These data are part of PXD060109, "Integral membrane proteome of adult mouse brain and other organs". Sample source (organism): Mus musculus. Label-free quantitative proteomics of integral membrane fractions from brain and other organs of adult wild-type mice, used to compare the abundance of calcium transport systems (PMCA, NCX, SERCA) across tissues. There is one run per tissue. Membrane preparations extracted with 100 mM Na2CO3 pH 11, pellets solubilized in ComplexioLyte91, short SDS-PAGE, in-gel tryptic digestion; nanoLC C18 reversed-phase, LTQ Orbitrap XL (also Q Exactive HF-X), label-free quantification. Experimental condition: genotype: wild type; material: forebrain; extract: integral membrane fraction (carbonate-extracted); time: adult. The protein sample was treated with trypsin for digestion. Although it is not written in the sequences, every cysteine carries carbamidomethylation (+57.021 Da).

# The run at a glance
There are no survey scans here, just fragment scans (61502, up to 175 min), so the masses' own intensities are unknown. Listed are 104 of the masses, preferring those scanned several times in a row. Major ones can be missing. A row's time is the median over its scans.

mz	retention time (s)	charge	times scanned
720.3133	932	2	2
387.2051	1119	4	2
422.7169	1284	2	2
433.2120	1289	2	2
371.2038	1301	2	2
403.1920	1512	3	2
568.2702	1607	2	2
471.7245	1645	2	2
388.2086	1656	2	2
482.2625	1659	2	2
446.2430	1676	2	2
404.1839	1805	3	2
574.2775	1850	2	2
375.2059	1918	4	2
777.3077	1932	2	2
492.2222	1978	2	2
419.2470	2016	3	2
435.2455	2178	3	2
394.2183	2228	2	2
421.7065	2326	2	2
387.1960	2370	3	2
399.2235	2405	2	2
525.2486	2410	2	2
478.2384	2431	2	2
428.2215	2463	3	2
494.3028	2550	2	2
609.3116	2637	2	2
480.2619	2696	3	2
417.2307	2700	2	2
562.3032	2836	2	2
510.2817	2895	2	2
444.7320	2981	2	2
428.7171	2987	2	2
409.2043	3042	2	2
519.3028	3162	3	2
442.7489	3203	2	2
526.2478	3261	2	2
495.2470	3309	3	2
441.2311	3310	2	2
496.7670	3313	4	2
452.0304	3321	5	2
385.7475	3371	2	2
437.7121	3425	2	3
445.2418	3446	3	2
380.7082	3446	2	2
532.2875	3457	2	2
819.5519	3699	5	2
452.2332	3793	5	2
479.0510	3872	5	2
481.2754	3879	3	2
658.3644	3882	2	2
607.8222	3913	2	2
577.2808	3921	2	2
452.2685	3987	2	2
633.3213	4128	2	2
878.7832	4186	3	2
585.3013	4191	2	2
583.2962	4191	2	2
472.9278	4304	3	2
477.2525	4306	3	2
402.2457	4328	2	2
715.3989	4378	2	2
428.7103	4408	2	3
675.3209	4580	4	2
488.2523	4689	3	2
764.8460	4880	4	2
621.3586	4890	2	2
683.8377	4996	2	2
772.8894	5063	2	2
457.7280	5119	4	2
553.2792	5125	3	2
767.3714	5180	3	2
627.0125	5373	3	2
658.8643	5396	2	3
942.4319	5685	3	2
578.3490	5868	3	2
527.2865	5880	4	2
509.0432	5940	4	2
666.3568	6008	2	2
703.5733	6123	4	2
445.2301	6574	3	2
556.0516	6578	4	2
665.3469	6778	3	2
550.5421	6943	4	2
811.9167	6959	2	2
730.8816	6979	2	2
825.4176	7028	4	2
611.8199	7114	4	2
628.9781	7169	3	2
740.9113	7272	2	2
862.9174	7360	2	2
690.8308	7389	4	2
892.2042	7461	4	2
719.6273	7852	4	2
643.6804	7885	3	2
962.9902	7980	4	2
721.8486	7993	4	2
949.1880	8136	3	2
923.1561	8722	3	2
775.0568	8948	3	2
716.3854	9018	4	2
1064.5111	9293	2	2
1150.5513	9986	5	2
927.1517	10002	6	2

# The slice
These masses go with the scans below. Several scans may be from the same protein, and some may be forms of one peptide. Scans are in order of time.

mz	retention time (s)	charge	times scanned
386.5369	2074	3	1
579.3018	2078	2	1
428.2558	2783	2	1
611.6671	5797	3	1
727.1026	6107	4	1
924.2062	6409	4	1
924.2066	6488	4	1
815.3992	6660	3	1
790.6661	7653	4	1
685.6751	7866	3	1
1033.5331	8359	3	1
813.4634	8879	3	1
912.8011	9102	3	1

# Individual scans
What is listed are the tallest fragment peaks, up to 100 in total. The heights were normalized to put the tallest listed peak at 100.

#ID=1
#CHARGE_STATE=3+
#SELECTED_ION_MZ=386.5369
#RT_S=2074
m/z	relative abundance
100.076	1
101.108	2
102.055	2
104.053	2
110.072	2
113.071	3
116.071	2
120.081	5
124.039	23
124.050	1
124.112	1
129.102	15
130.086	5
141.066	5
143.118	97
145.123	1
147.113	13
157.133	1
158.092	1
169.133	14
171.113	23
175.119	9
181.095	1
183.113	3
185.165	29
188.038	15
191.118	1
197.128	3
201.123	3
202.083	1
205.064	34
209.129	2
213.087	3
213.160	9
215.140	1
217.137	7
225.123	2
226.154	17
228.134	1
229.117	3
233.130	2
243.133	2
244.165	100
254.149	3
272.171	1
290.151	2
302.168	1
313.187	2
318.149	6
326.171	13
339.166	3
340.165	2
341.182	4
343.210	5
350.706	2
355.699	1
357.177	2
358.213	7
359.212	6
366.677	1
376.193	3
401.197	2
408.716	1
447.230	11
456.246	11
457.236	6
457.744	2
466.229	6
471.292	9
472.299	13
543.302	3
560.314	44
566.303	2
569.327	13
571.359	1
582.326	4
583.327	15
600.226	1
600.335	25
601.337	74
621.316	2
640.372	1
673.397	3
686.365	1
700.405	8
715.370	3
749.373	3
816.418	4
Leading candidate: IMPTDKEPAR
Confidence in the match: 90%
From: Sodium-coupled neutral amino acid transporter 3 (Slc38a3, Q9DCP2)
Matched peaks: 175.119 (y1 +R) | 343.210 (y3 +PA) | 600.335 (y5 +KE) | 715.370 (y6 +D) | 816.418 (y7 +T) | 408.716 (y7++) | 457.236 (y8++ +P) | 686.365 (b6) | 158.092 (y1-NH3) | 582.326 (y5-H2O) | 583.327 (y5-NH3) | 217.137 (a2) | 101.108 (immonium K) | 102.055 (immonium E) | 104.053 (immonium M)

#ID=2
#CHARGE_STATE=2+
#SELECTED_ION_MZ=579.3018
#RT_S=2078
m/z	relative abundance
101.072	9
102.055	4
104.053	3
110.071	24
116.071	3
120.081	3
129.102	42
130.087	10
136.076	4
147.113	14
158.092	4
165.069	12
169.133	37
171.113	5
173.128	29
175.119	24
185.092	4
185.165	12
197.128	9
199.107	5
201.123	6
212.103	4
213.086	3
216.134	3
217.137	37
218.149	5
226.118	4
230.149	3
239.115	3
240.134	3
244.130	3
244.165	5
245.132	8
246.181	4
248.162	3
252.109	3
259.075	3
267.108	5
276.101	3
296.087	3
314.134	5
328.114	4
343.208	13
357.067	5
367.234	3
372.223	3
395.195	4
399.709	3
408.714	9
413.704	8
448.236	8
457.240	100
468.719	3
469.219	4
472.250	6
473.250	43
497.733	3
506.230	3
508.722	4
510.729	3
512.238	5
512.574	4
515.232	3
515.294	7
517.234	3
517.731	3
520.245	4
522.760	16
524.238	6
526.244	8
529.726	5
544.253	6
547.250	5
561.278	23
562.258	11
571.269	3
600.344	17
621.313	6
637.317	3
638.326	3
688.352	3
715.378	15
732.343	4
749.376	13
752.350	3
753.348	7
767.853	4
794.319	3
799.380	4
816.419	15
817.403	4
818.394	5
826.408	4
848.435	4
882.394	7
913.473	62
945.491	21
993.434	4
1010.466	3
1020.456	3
The same neutral mass as scan 1, at another charge and at about the same time. Shared peaks include scan 1's y1, y3, y5, y6, y7, y7++ and y8++.
Leading candidate: IMPTDKEPAR
Confidence in the match: 99%
From: Sodium-coupled neutral amino acid transporter 3 (Slc38a3, Q9DCP2)
Matched peaks: 175.119 (y1 +R) | 343.208 (y3 +PA) | 472.250 (y4 +E) | 600.344 (y5 +K) | 715.378 (y6 +D) | 816.419 (y7 +T) | 408.714 (y7++) | 913.473 (y8 +P) | 457.240 (y8++) | 522.760 (y9++ +M) | 245.132 (b2 +IM) | 158.092 (y1-NH3) | 399.709 (y7-H2O++) | 448.236 (y8-H2O++) | 217.137 (a2) | 314.134 (internal PTD) | 571.269 (internal PTDKE) | 102.055 (immonium E) | 104.053 (immonium M)

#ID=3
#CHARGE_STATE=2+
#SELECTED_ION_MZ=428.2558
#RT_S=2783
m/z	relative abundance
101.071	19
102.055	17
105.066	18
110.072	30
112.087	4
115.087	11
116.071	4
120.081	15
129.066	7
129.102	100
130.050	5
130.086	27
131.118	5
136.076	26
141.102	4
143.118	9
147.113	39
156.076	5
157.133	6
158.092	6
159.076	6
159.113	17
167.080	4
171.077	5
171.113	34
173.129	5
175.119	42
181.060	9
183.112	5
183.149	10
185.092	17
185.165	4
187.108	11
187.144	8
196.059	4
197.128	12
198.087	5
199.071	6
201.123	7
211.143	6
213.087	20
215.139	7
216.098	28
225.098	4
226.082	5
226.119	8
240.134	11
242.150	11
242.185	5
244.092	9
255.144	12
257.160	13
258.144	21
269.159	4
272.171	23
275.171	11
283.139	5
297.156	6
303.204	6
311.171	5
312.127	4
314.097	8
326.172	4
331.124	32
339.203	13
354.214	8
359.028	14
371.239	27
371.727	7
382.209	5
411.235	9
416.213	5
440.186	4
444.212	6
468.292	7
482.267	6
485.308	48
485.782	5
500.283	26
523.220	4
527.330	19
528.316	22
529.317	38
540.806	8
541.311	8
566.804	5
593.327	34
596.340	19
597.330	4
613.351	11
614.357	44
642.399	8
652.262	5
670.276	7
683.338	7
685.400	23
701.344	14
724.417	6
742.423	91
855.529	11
Leading candidate: IGASVGPVR
Confidence in the match: 99%
From: Phosphatidylinositol 3,4,5-trisphosphate 3-phosphatase and dual-specificity protein phosphatase PTEN (Pten, Q3UUN5)
Matched peaks: 175.119 (y1 +R) | 371.239 (y3 +PV) | 527.330 (y5 +VG) | 614.357 (y6 +S) | 685.400 (y7 +A) | 742.423 (y8 +G) | 171.113 (b2 +IG) | 242.150 (b3 +A) | 158.092 (y1-NH3) | 257.160 (y2-NH3) | 354.214 (y3-NH3) | 411.235 (y4-NH3) | 597.330 (y6-NH3) | 311.171 (b4-H2O) | 143.118 (a2) | 198.087 (internal GAS-H2O) | 216.098 (internal GAS) | 240.134 (internal ASV-H2O) | 258.144 (internal ASV) | 112.087 (immonium R-NH3)

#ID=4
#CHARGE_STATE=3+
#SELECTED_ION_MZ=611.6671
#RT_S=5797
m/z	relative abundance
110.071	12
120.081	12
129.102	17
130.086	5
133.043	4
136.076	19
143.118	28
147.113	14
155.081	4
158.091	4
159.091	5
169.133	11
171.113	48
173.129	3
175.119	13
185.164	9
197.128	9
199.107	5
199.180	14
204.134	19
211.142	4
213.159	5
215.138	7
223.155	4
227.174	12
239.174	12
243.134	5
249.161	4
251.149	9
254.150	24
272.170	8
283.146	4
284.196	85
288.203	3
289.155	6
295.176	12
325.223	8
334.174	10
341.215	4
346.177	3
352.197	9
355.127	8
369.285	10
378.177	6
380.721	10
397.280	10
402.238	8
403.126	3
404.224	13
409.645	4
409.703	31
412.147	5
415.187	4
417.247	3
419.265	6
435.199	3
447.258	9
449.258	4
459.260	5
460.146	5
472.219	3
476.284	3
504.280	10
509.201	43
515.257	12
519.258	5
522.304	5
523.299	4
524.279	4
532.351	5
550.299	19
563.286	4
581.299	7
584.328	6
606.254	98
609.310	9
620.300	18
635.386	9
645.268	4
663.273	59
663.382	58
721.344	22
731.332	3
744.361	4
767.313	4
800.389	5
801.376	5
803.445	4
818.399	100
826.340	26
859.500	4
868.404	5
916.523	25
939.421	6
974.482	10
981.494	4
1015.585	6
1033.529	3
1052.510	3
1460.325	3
Leading candidate: HLEGLLPVGVPTTDTQR
Confidence in the match: 99%
From: Sodium-coupled neutral amino acid transporter 3 (Slc38a3, Q9DCP2)
Matched peaks: 175.119 (y1 +R) | 404.224 (y3 +TQ) | 519.258 (y4 +D) | 620.300 (y5 +T) | 721.344 (y6 +T) | 818.399 (y7 +P) | 409.703 (y7++) | 974.482 (y9 +GV) | 251.149 (b2 +HL) | 550.299 (b5 +EGL) | 663.382 (b6 +L) | 380.721 (b7++ +P) | 859.500 (b8 +V) | 916.523 (b9 +G) | 1015.585 (b10 +V) | 158.091 (y1-NH3) | 800.389 (y7-H2O) | 801.376 (y7-NH3) | 223.155 (a2) | 352.197 (a3) | 522.304 (a5) | 635.386 (a6) | 254.150 (internal PVG) | 284.196 (internal GLL) | 110.071 (immonium H)

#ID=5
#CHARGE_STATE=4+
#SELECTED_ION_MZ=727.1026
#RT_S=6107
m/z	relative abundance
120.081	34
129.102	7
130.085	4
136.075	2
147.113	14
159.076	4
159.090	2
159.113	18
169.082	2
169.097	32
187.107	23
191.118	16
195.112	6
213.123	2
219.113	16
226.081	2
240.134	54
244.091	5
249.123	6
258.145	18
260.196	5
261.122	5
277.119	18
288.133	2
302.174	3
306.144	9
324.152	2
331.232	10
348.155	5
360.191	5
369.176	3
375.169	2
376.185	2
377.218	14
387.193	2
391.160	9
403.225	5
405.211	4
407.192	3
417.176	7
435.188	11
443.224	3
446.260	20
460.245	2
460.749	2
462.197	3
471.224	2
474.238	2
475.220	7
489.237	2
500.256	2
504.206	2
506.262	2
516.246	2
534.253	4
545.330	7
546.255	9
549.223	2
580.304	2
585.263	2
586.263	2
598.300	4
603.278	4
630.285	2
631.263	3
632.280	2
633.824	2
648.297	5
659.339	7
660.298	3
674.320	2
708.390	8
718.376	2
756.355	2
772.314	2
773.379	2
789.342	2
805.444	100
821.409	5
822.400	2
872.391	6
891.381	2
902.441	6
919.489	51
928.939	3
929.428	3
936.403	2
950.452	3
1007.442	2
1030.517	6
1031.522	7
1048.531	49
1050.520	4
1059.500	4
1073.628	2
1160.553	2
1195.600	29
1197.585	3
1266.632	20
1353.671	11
Leading candidate: unknown

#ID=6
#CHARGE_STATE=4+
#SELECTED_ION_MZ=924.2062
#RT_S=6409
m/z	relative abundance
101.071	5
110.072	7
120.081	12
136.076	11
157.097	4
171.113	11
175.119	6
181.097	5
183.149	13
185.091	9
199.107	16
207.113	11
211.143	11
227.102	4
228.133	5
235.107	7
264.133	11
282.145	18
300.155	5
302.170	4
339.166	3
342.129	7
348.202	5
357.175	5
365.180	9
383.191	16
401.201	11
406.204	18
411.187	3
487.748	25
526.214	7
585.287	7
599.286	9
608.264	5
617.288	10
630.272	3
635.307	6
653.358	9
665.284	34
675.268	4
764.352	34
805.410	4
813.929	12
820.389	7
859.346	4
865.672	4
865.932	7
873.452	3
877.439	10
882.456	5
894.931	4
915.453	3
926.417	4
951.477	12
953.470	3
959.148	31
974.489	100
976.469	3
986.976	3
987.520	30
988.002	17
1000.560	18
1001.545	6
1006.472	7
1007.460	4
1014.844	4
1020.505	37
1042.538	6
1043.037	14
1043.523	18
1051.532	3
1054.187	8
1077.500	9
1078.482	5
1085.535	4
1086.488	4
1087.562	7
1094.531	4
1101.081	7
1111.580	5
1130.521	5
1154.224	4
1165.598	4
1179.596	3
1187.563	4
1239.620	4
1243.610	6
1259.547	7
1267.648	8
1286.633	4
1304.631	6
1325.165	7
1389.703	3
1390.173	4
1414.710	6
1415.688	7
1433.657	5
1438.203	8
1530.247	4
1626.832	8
Leading candidate: YAPTTTPSPEDGFEVQPLHPDKAQIPIVGSN(+0.98)GSSR
Confidence in the match: 98%
From: Sodium- and chloride-dependent glycine transporter 1 (Slc6a9, P28571)
Matched peaks: 175.119 (y1 +R) | 406.204 (y4 +GSS) | 608.264 (y6 +SN(+0.98)) | 665.284 (y7 +G) | 764.352 (y8 +V) | 877.439 (y9 +I) | 974.489 (y10 +P) | 487.748 (y10++) | 1087.562 (y11 +I) | 1626.832 (y16) | 813.929 (y16++) | 882.456 (y17++ +H) | 987.520 (y19++ +PL) | 1101.081 (y21++ +VQ) | 1165.598 (y22++ +E) | 1267.648 (y24++ +GF) | 1325.165 (y25++ +D) | 1389.703 (y26++ +E) | 1438.203 (y27++ +P) | 959.148 (y27+++) | 1530.247 (y29++ +PS) | 1020.505 (y29+++) | 1054.187 (y30+++ +T) | 235.107 (b2 +YA) | 635.307 (b6) | 805.410 (y16-NH3++) | 873.452 (y17-H2O++) | 1042.538 (y20-H2O++) | 1043.037 (y20-NH3++) | 617.288 (b6-H2O) | 207.113 (a2) | 157.097 (internal VG) | 171.113 (internal PT-CO) | 181.097 (internal PT-H2O) | 183.149 (internal PL-CO) | 185.091 (internal PS) | 199.107 (internal PT) | 211.143 (internal PL) | 227.102 (internal PE) | 228.133 (internal VQ) | 264.133 (internal PSP-H2O) | 282.145 (internal PSP) | 300.155 (internal PTT) | 339.166 (internal EVQ-H2O) | 342.129 (internal PED) | 348.202 (internal PLH) | 357.175 (internal EVQ) | 383.191 (internal TPSP) | 401.201 (internal PTTT) | 411.187 (internal PSPE) | 526.214 (internal PSPED) | 585.287 (internal PTTTPS) | 653.358 (internal PDKAQI) | 101.071 (immonium Q) | 110.072 (immonium H) | 120.081 (immonium F) | 136.076 (immonium Y)

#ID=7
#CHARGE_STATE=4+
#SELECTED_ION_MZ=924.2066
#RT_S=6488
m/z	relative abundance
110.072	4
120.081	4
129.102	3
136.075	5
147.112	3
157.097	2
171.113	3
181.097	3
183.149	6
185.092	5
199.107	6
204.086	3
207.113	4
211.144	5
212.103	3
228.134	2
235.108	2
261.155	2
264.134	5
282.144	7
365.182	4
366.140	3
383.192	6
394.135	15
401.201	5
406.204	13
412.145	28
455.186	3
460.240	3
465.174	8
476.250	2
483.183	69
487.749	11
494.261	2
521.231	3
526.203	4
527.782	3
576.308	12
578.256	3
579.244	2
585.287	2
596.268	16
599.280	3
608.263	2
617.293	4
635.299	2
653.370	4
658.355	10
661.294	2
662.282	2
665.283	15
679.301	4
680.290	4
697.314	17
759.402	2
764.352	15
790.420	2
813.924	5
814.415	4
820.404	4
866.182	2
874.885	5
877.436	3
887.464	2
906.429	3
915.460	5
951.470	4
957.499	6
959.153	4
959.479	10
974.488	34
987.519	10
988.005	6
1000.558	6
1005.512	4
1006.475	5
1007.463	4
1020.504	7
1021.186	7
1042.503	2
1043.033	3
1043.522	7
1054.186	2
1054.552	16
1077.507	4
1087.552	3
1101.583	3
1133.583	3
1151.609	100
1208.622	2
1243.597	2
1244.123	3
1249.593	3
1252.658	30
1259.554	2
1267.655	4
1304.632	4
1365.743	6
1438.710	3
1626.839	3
The same precursor as scan 6. Recurring here: that scan's y10++, y16, y16++, y19++, y24++, y27+++, y29+++ and y30+++.
Leading candidate: YAPTTTPSPEDGFEVQPLHPDKAQIPIVGSN(+0.98)GSSR
Confidence in the match: 90%
From: Sodium- and chloride-dependent glycine transporter 1 (Slc6a9, P28571)
Matched peaks: 406.204 (y4) | 521.231 (y5 +N(+0.98)) | 608.263 (y6 +S) | 665.283 (y7 +G) | 764.352 (y8 +V) | 877.436 (y9 +I) | 974.488 (y10 +P) | 487.749 (y10++) | 1626.839 (y16) | 813.924 (y16++) | 987.519 (y19++ +PLH) | 1267.655 (y24++) | 959.153 (y27+++ +PED) | 1020.504 (y29+++ +PS) | 1054.186 (y30+++ +T) | 235.108 (b2 +YA) | 635.299 (b6) | 1043.033 (y20-NH3++) | 617.293 (b6-H2O) | 207.113 (a2) | 264.134 (internal PSP-H2O) | 282.144 (internal PSP) | 383.192 (internal TPSP) | 401.201 (internal PTTT) | 585.287 (internal PTTTPS) | 110.072 (immonium H) | 120.081 (immonium F) | 136.075 (immonium Y) | 959.479 (y27+++ isotope)

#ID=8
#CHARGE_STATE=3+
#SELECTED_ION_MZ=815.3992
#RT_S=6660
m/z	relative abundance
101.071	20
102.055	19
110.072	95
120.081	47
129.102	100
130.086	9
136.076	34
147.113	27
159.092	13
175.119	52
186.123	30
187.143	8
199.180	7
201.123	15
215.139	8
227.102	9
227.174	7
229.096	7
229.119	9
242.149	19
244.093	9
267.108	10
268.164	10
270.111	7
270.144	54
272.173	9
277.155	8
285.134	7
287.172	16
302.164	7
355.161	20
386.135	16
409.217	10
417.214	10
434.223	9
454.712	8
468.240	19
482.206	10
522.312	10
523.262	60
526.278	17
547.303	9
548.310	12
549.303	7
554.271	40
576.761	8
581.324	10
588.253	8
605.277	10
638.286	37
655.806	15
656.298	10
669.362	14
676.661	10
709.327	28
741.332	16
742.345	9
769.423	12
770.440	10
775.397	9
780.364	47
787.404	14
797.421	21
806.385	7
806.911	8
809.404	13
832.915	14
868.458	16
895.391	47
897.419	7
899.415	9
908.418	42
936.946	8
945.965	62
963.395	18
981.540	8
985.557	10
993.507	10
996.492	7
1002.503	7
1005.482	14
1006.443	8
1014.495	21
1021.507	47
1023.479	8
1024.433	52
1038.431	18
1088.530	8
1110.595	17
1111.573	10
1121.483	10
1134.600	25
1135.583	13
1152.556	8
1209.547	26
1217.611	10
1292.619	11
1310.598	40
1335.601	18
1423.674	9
Leading candidate: unidentified

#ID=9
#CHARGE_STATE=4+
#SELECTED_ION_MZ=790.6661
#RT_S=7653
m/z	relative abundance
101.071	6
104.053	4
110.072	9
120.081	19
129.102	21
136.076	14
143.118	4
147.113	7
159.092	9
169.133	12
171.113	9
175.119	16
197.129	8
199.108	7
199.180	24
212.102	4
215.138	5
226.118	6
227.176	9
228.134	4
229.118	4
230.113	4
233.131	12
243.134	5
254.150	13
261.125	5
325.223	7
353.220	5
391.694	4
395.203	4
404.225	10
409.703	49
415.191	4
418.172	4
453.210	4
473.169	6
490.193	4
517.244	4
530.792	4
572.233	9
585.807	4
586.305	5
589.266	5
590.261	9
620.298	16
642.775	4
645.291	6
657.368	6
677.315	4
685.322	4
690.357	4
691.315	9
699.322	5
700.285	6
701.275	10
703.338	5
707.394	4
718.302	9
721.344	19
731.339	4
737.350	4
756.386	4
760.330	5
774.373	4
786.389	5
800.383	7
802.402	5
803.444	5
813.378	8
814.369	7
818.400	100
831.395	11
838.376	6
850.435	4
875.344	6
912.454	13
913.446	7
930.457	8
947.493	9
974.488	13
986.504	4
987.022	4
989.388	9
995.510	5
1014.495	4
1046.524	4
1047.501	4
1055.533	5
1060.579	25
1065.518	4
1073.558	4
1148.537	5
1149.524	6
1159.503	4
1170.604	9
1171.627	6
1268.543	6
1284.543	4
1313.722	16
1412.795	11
Against scan 4, the neutral mass is about 1326.66 Da heavier. Shared peaks include that scan's y1, y3, y5, y6, y7, y7++ and y9.
Leading candidate: QTEMVELVPN(+0.98)GKHLEGLLPVGVPTTDTQR
Confidence in the match: 80%
Runners-up: something else (20%)
From: Sodium-coupled neutral amino acid transporter 3 (Slc38a3, Q9DCP2), if the peptide is right
Matched peaks: 175.119 (y1 +R) | 404.225 (y3 +TQ) | 620.298 (y5 +TD) | 721.344 (y6 +T) | 818.400 (y7 +P) | 409.703 (y7++) | 974.488 (y9 +GV) | 1073.558 (y10 +V) | 1170.604 (y11 +P) | 585.807 (y11++) | 230.113 (b2 +QT) | 490.193 (b4 +EM) | 589.266 (b5 +V) | 718.302 (b6 +E) | 831.395 (b7 +L) | 930.457 (b8 +V) | 995.510 (b18++) | 1171.627 (b22++) | 703.338 (y6-H2O) | 800.383 (y7-H2O) | 1055.533 (y10-H2O) | 212.102 (b2-H2O) | 473.169 (b4-NH3) | 572.233 (b5-NH3) | 700.285 (b6-H2O) | 701.275 (b6-NH3) | 813.378 (b7-H2O) | 814.369 (b7-NH3) | 912.454 (b8-H2O) | 986.504 (b18-H2O++) | 101.071 (a1) | 143.118 (internal GL-CO) | 169.133 (internal VP-CO) | 171.113 (internal GL) | 197.129 (internal VP) | 199.108 (internal PT) | 199.180 (internal LL-CO) | 215.138 (internal EL-CO) | 227.176 (internal LL) | 229.118 (internal VE) | 243.134 (internal EL) | 254.150 (internal PVG) | 353.220 (internal PVGV) | 104.053 (immonium M) | 110.072 (immonium H) | 586.305 (y11++ isotope)

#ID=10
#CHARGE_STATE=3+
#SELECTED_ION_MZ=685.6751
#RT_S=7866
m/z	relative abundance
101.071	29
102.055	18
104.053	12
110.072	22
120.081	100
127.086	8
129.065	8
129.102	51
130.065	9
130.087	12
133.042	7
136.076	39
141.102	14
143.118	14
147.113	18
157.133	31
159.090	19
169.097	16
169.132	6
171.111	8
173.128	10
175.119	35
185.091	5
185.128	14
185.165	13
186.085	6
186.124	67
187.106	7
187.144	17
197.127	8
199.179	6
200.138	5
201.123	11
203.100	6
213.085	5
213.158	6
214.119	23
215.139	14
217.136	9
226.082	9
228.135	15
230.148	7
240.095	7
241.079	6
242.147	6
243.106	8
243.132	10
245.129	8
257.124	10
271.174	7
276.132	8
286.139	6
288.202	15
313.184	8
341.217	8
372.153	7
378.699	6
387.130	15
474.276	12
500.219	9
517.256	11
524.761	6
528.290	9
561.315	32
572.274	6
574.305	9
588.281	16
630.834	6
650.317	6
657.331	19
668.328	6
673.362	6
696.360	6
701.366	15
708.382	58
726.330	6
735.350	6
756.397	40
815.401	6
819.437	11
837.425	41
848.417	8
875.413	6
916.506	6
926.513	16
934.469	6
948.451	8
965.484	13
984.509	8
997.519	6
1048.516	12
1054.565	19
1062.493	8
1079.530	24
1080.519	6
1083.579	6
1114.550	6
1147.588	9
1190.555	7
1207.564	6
Leading candidate: AIQQM(+15.99)LFQNQEFSWLR
Confidence in the match: 99%
From: Sodium-coupled neutral amino acid transporter 3 (Slc38a3, Q9DCP2)
Matched peaks: 175.119 (y1 +R) | 288.202 (y2 +L) | 474.276 (y3 +W) | 561.315 (y4 +S) | 708.382 (y5 +F) | 837.425 (y6 +E) | 965.484 (y7 +Q) | 1079.530 (y8 +N) | 185.128 (b2 +AI) | 313.184 (b3 +Q) | 588.281 (b5 +QM(+15.99)) | 701.366 (b6 +L) | 271.174 (y2-NH3) | 948.451 (y7-NH3) | 1062.493 (y8-NH3) | 1190.555 (y9-NH3) | 157.133 (a2) | 372.153 (internal NQE) | 101.071 (immonium Q) | 102.055 (immonium E) | 104.053 (immonium M) | 120.081 (immonium F) | 159.090 (immonium W)

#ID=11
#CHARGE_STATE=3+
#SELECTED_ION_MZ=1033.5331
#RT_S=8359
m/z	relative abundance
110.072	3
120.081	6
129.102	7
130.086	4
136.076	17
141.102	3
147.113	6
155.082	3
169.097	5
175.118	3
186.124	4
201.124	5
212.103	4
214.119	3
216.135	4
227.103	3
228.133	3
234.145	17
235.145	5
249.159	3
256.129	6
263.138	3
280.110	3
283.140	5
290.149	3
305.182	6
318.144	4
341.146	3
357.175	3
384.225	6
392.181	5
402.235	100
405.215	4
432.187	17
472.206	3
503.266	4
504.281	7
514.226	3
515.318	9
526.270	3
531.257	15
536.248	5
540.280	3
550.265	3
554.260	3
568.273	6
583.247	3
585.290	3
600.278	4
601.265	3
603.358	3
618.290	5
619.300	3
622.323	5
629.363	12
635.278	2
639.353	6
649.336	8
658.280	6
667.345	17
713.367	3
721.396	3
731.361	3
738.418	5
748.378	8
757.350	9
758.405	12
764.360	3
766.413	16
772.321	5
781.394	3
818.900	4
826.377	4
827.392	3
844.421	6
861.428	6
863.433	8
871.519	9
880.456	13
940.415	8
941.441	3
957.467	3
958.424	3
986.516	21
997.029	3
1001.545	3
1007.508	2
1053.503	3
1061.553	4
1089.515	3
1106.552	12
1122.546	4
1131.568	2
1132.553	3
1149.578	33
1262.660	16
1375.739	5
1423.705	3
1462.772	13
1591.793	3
Leading candidate: VYGSFLVNPEPGYNVSLLYDLENLPASK
Confidence in the match: 99%
From: Actin-related protein 2/3 complex subunit 2 (Arpc2, Q9CVB6)
Matched peaks: 147.113 (y1 +K) | 234.145 (y2 +S) | 305.182 (y3 +A) | 402.235 (y4 +P) | 515.318 (y5 +L) | 629.363 (y6 +N) | 758.405 (y7 +E) | 986.516 (y9 +DL) | 1149.578 (y10 +Y) | 1262.660 (y11 +L) | 1375.739 (y12 +L) | 1462.772 (y13 +S) | 263.138 (b2 +VY) | 554.260 (b5 +GSF) | 667.345 (b6 +L) | 766.413 (b7 +V) | 880.456 (b8 +N) | 1106.552 (b10 +PE) | 129.102 (y1-H2O) | 130.086 (y1-NH3) | 216.135 (y2-H2O) | 384.225 (y4-H2O) | 249.159 (y5-H2O++) | 1131.568 (y10-H2O) | 1132.553 (y10-NH3) | 536.248 (b5-H2O) | 649.336 (b6-H2O) | 863.433 (b8-NH3) | 1089.515 (b10-NH3) | 235.145 (a2) | 639.353 (a6) | 738.418 (a7) | 141.102 (internal PA-CO) | 155.082 (internal PG) | 169.097 (internal PA) | 186.124 (internal VN-CO) | 201.124 (internal SL) | 212.103 (internal NP) | 214.119 (internal VN) | 227.103 (internal PE) | 228.133 (internal NL) | 256.129 (internal PAS) | 318.144 (internal PGY) | 341.146 (internal NPE) | 357.175 (internal LEN) | 392.181 (internal LYD) | 405.215 (internal GSFL) | 432.187 (internal PGYN) | 472.206 (internal DLEN) | 531.257 (internal PGYNV) | 618.290 (internal PGYNVS) | 658.280 (internal PEPGYN) | 120.081 (immonium F) | 136.076 (immonium Y)

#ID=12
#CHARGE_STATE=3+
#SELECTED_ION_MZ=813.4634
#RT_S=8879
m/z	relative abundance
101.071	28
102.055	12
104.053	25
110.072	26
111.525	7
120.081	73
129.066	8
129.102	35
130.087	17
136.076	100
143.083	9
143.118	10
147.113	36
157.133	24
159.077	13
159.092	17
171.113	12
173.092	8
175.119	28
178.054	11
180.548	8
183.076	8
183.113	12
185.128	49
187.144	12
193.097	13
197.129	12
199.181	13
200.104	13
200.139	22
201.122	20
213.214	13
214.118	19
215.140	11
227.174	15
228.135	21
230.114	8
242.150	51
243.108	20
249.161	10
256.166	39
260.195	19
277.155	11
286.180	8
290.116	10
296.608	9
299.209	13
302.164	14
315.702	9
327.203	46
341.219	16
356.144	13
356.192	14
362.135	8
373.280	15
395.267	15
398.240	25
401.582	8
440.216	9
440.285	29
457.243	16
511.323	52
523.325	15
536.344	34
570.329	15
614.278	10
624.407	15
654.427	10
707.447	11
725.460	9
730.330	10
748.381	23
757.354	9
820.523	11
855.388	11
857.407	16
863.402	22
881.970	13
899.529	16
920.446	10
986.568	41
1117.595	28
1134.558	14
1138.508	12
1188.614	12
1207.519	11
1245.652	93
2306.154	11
Leading candidate: LAAALAITLQNIGAMSSYLYIIK
Confidence in the match: 99%
From: Sodium-coupled neutral amino acid transporter 3 (Slc38a3, Q9DCP2)
Matched peaks: 147.113 (y1 +K) | 260.195 (y2 +I) | 373.280 (y3 +I) | 187.144 (y3++) | 536.344 (y4 +Y) | 899.529 (y7 +SYL) | 1117.595 (y9 +MS) | 1245.652 (y11 +GA) | 185.128 (b2 +LA) | 256.166 (b3 +A) | 327.203 (b4 +A) | 440.285 (b5 +L) | 511.323 (b6 +A) | 624.407 (b7 +I) | 725.460 (b8 +T) | 129.102 (y1-H2O) | 130.087 (y1-NH3) | 398.240 (y6-NH3++) | 707.447 (b8-H2O) | 820.523 (b9-H2O) | 157.133 (a2) | 299.209 (a4) | 129.066 (internal GA) | 143.083 (internal AA) | 143.118 (internal IG-CO) | 171.113 (internal IG) | 197.129 (internal IT-H2O) | 199.181 (internal II-CO) | 200.139 (internal NI-CO) | 214.118 (internal AAA) | 215.140 (internal IT) | 227.174 (internal II) | 228.135 (internal NI) | 242.150 (internal LQ) | 243.108 (internal QN) | 249.161 (internal YL-CO) | 277.155 (internal YL) | 290.116 (internal AMS) | 356.192 (internal LQN) | 440.216 (internal YLY) | 457.243 (internal TLQN) | 101.071 (immonium Q) | 104.053 (immonium M) | 136.076 (immonium Y)

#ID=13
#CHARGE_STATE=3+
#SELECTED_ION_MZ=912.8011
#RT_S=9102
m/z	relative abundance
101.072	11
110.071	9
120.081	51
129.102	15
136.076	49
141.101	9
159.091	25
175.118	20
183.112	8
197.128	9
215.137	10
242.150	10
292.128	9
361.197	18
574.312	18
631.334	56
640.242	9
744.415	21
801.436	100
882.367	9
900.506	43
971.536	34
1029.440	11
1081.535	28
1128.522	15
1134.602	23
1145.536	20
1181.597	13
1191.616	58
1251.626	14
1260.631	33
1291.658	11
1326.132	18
Leading candidate: GNWGNQIEFVLTSVGYAVGLGNVWR
Confidence in the match: 90%
From: Sodium- and chloride-dependent glycine transporter 1 (Slc6a9, P28571)
Matched peaks: 175.118 (y1 +R) | 361.197 (y2 +W) | 574.312 (y4 +NV) | 631.334 (y5 +G) | 744.415 (y6 +L) | 801.436 (y7 +G) | 900.506 (y8 +V) | 971.536 (y9 +A) | 1134.602 (y10 +Y) | 1191.616 (y11 +G) | 1145.536 (b10) | 1181.597 (y22-NH3++) | 640.242 (b6-NH3) | 882.367 (b8-NH3) | 1029.440 (b9-NH3) | 1128.522 (b10-NH3) | 197.128 (internal LT-H2O) | 215.137 (internal LT) | 242.150 (internal QI) | 292.128 (internal GYA) | 101.072 (immonium Q) | 120.081 (immonium F) | 136.076 (immonium Y) | 159.091 (immonium W)

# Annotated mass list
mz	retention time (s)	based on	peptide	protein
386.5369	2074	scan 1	IMPTDKEPAR	Slc38a3
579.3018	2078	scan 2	IMPTDKEPAR	Slc38a3
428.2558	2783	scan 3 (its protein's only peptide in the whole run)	IGASVGPVR	Pten (rests on one peptide)
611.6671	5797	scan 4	HLEGLLPVGVPTTDTQR	Slc38a3
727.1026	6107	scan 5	unknown	-
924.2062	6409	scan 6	YAPTTTPSPEDGFEVQPLHPDKAQIPIVGSN(+0.98)GSSR	Slc6a9
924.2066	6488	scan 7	YAPTTTPSPEDGFEVQPLHPDKAQIPIVGSN(+0.98)GSSR	Slc6a9
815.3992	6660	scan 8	unknown	-
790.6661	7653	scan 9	QTEMVELVPN(+0.98)GKHLEGLLPVGVPTTDTQR (uncertain)	Slc38a3, if the peptide is right
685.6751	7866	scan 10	AIQQM(+15.99)LFQNQEFSWLR	Slc38a3
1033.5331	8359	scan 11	VYGSFLVNPEPGYNVSLLYDLENLPASK	Arpc2
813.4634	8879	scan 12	LAAALAITLQNIGAMSSYLYIIK	Slc38a3
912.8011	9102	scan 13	GNWGNQIEFVLTSVGYAVGLGNVWR	Slc6a9

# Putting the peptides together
- Scans 1, 2, 4, 10 and 12: 4 peptides of Sodium-coupled neutral amino acid transporter 3 (Slc38a3, Q9DCP2). These scans cover residues 18-34, 142-164, 392-407 and 456-465 of its 505 residues. Scan 9 may belong here too.
- Scans 6, 7 and 13: 2 peptides of Sodium- and chloride-dependent glycine transporter 1 (Slc6a9, P28571). These scans cover residues 87-111 and 652-686 of its 692 residues.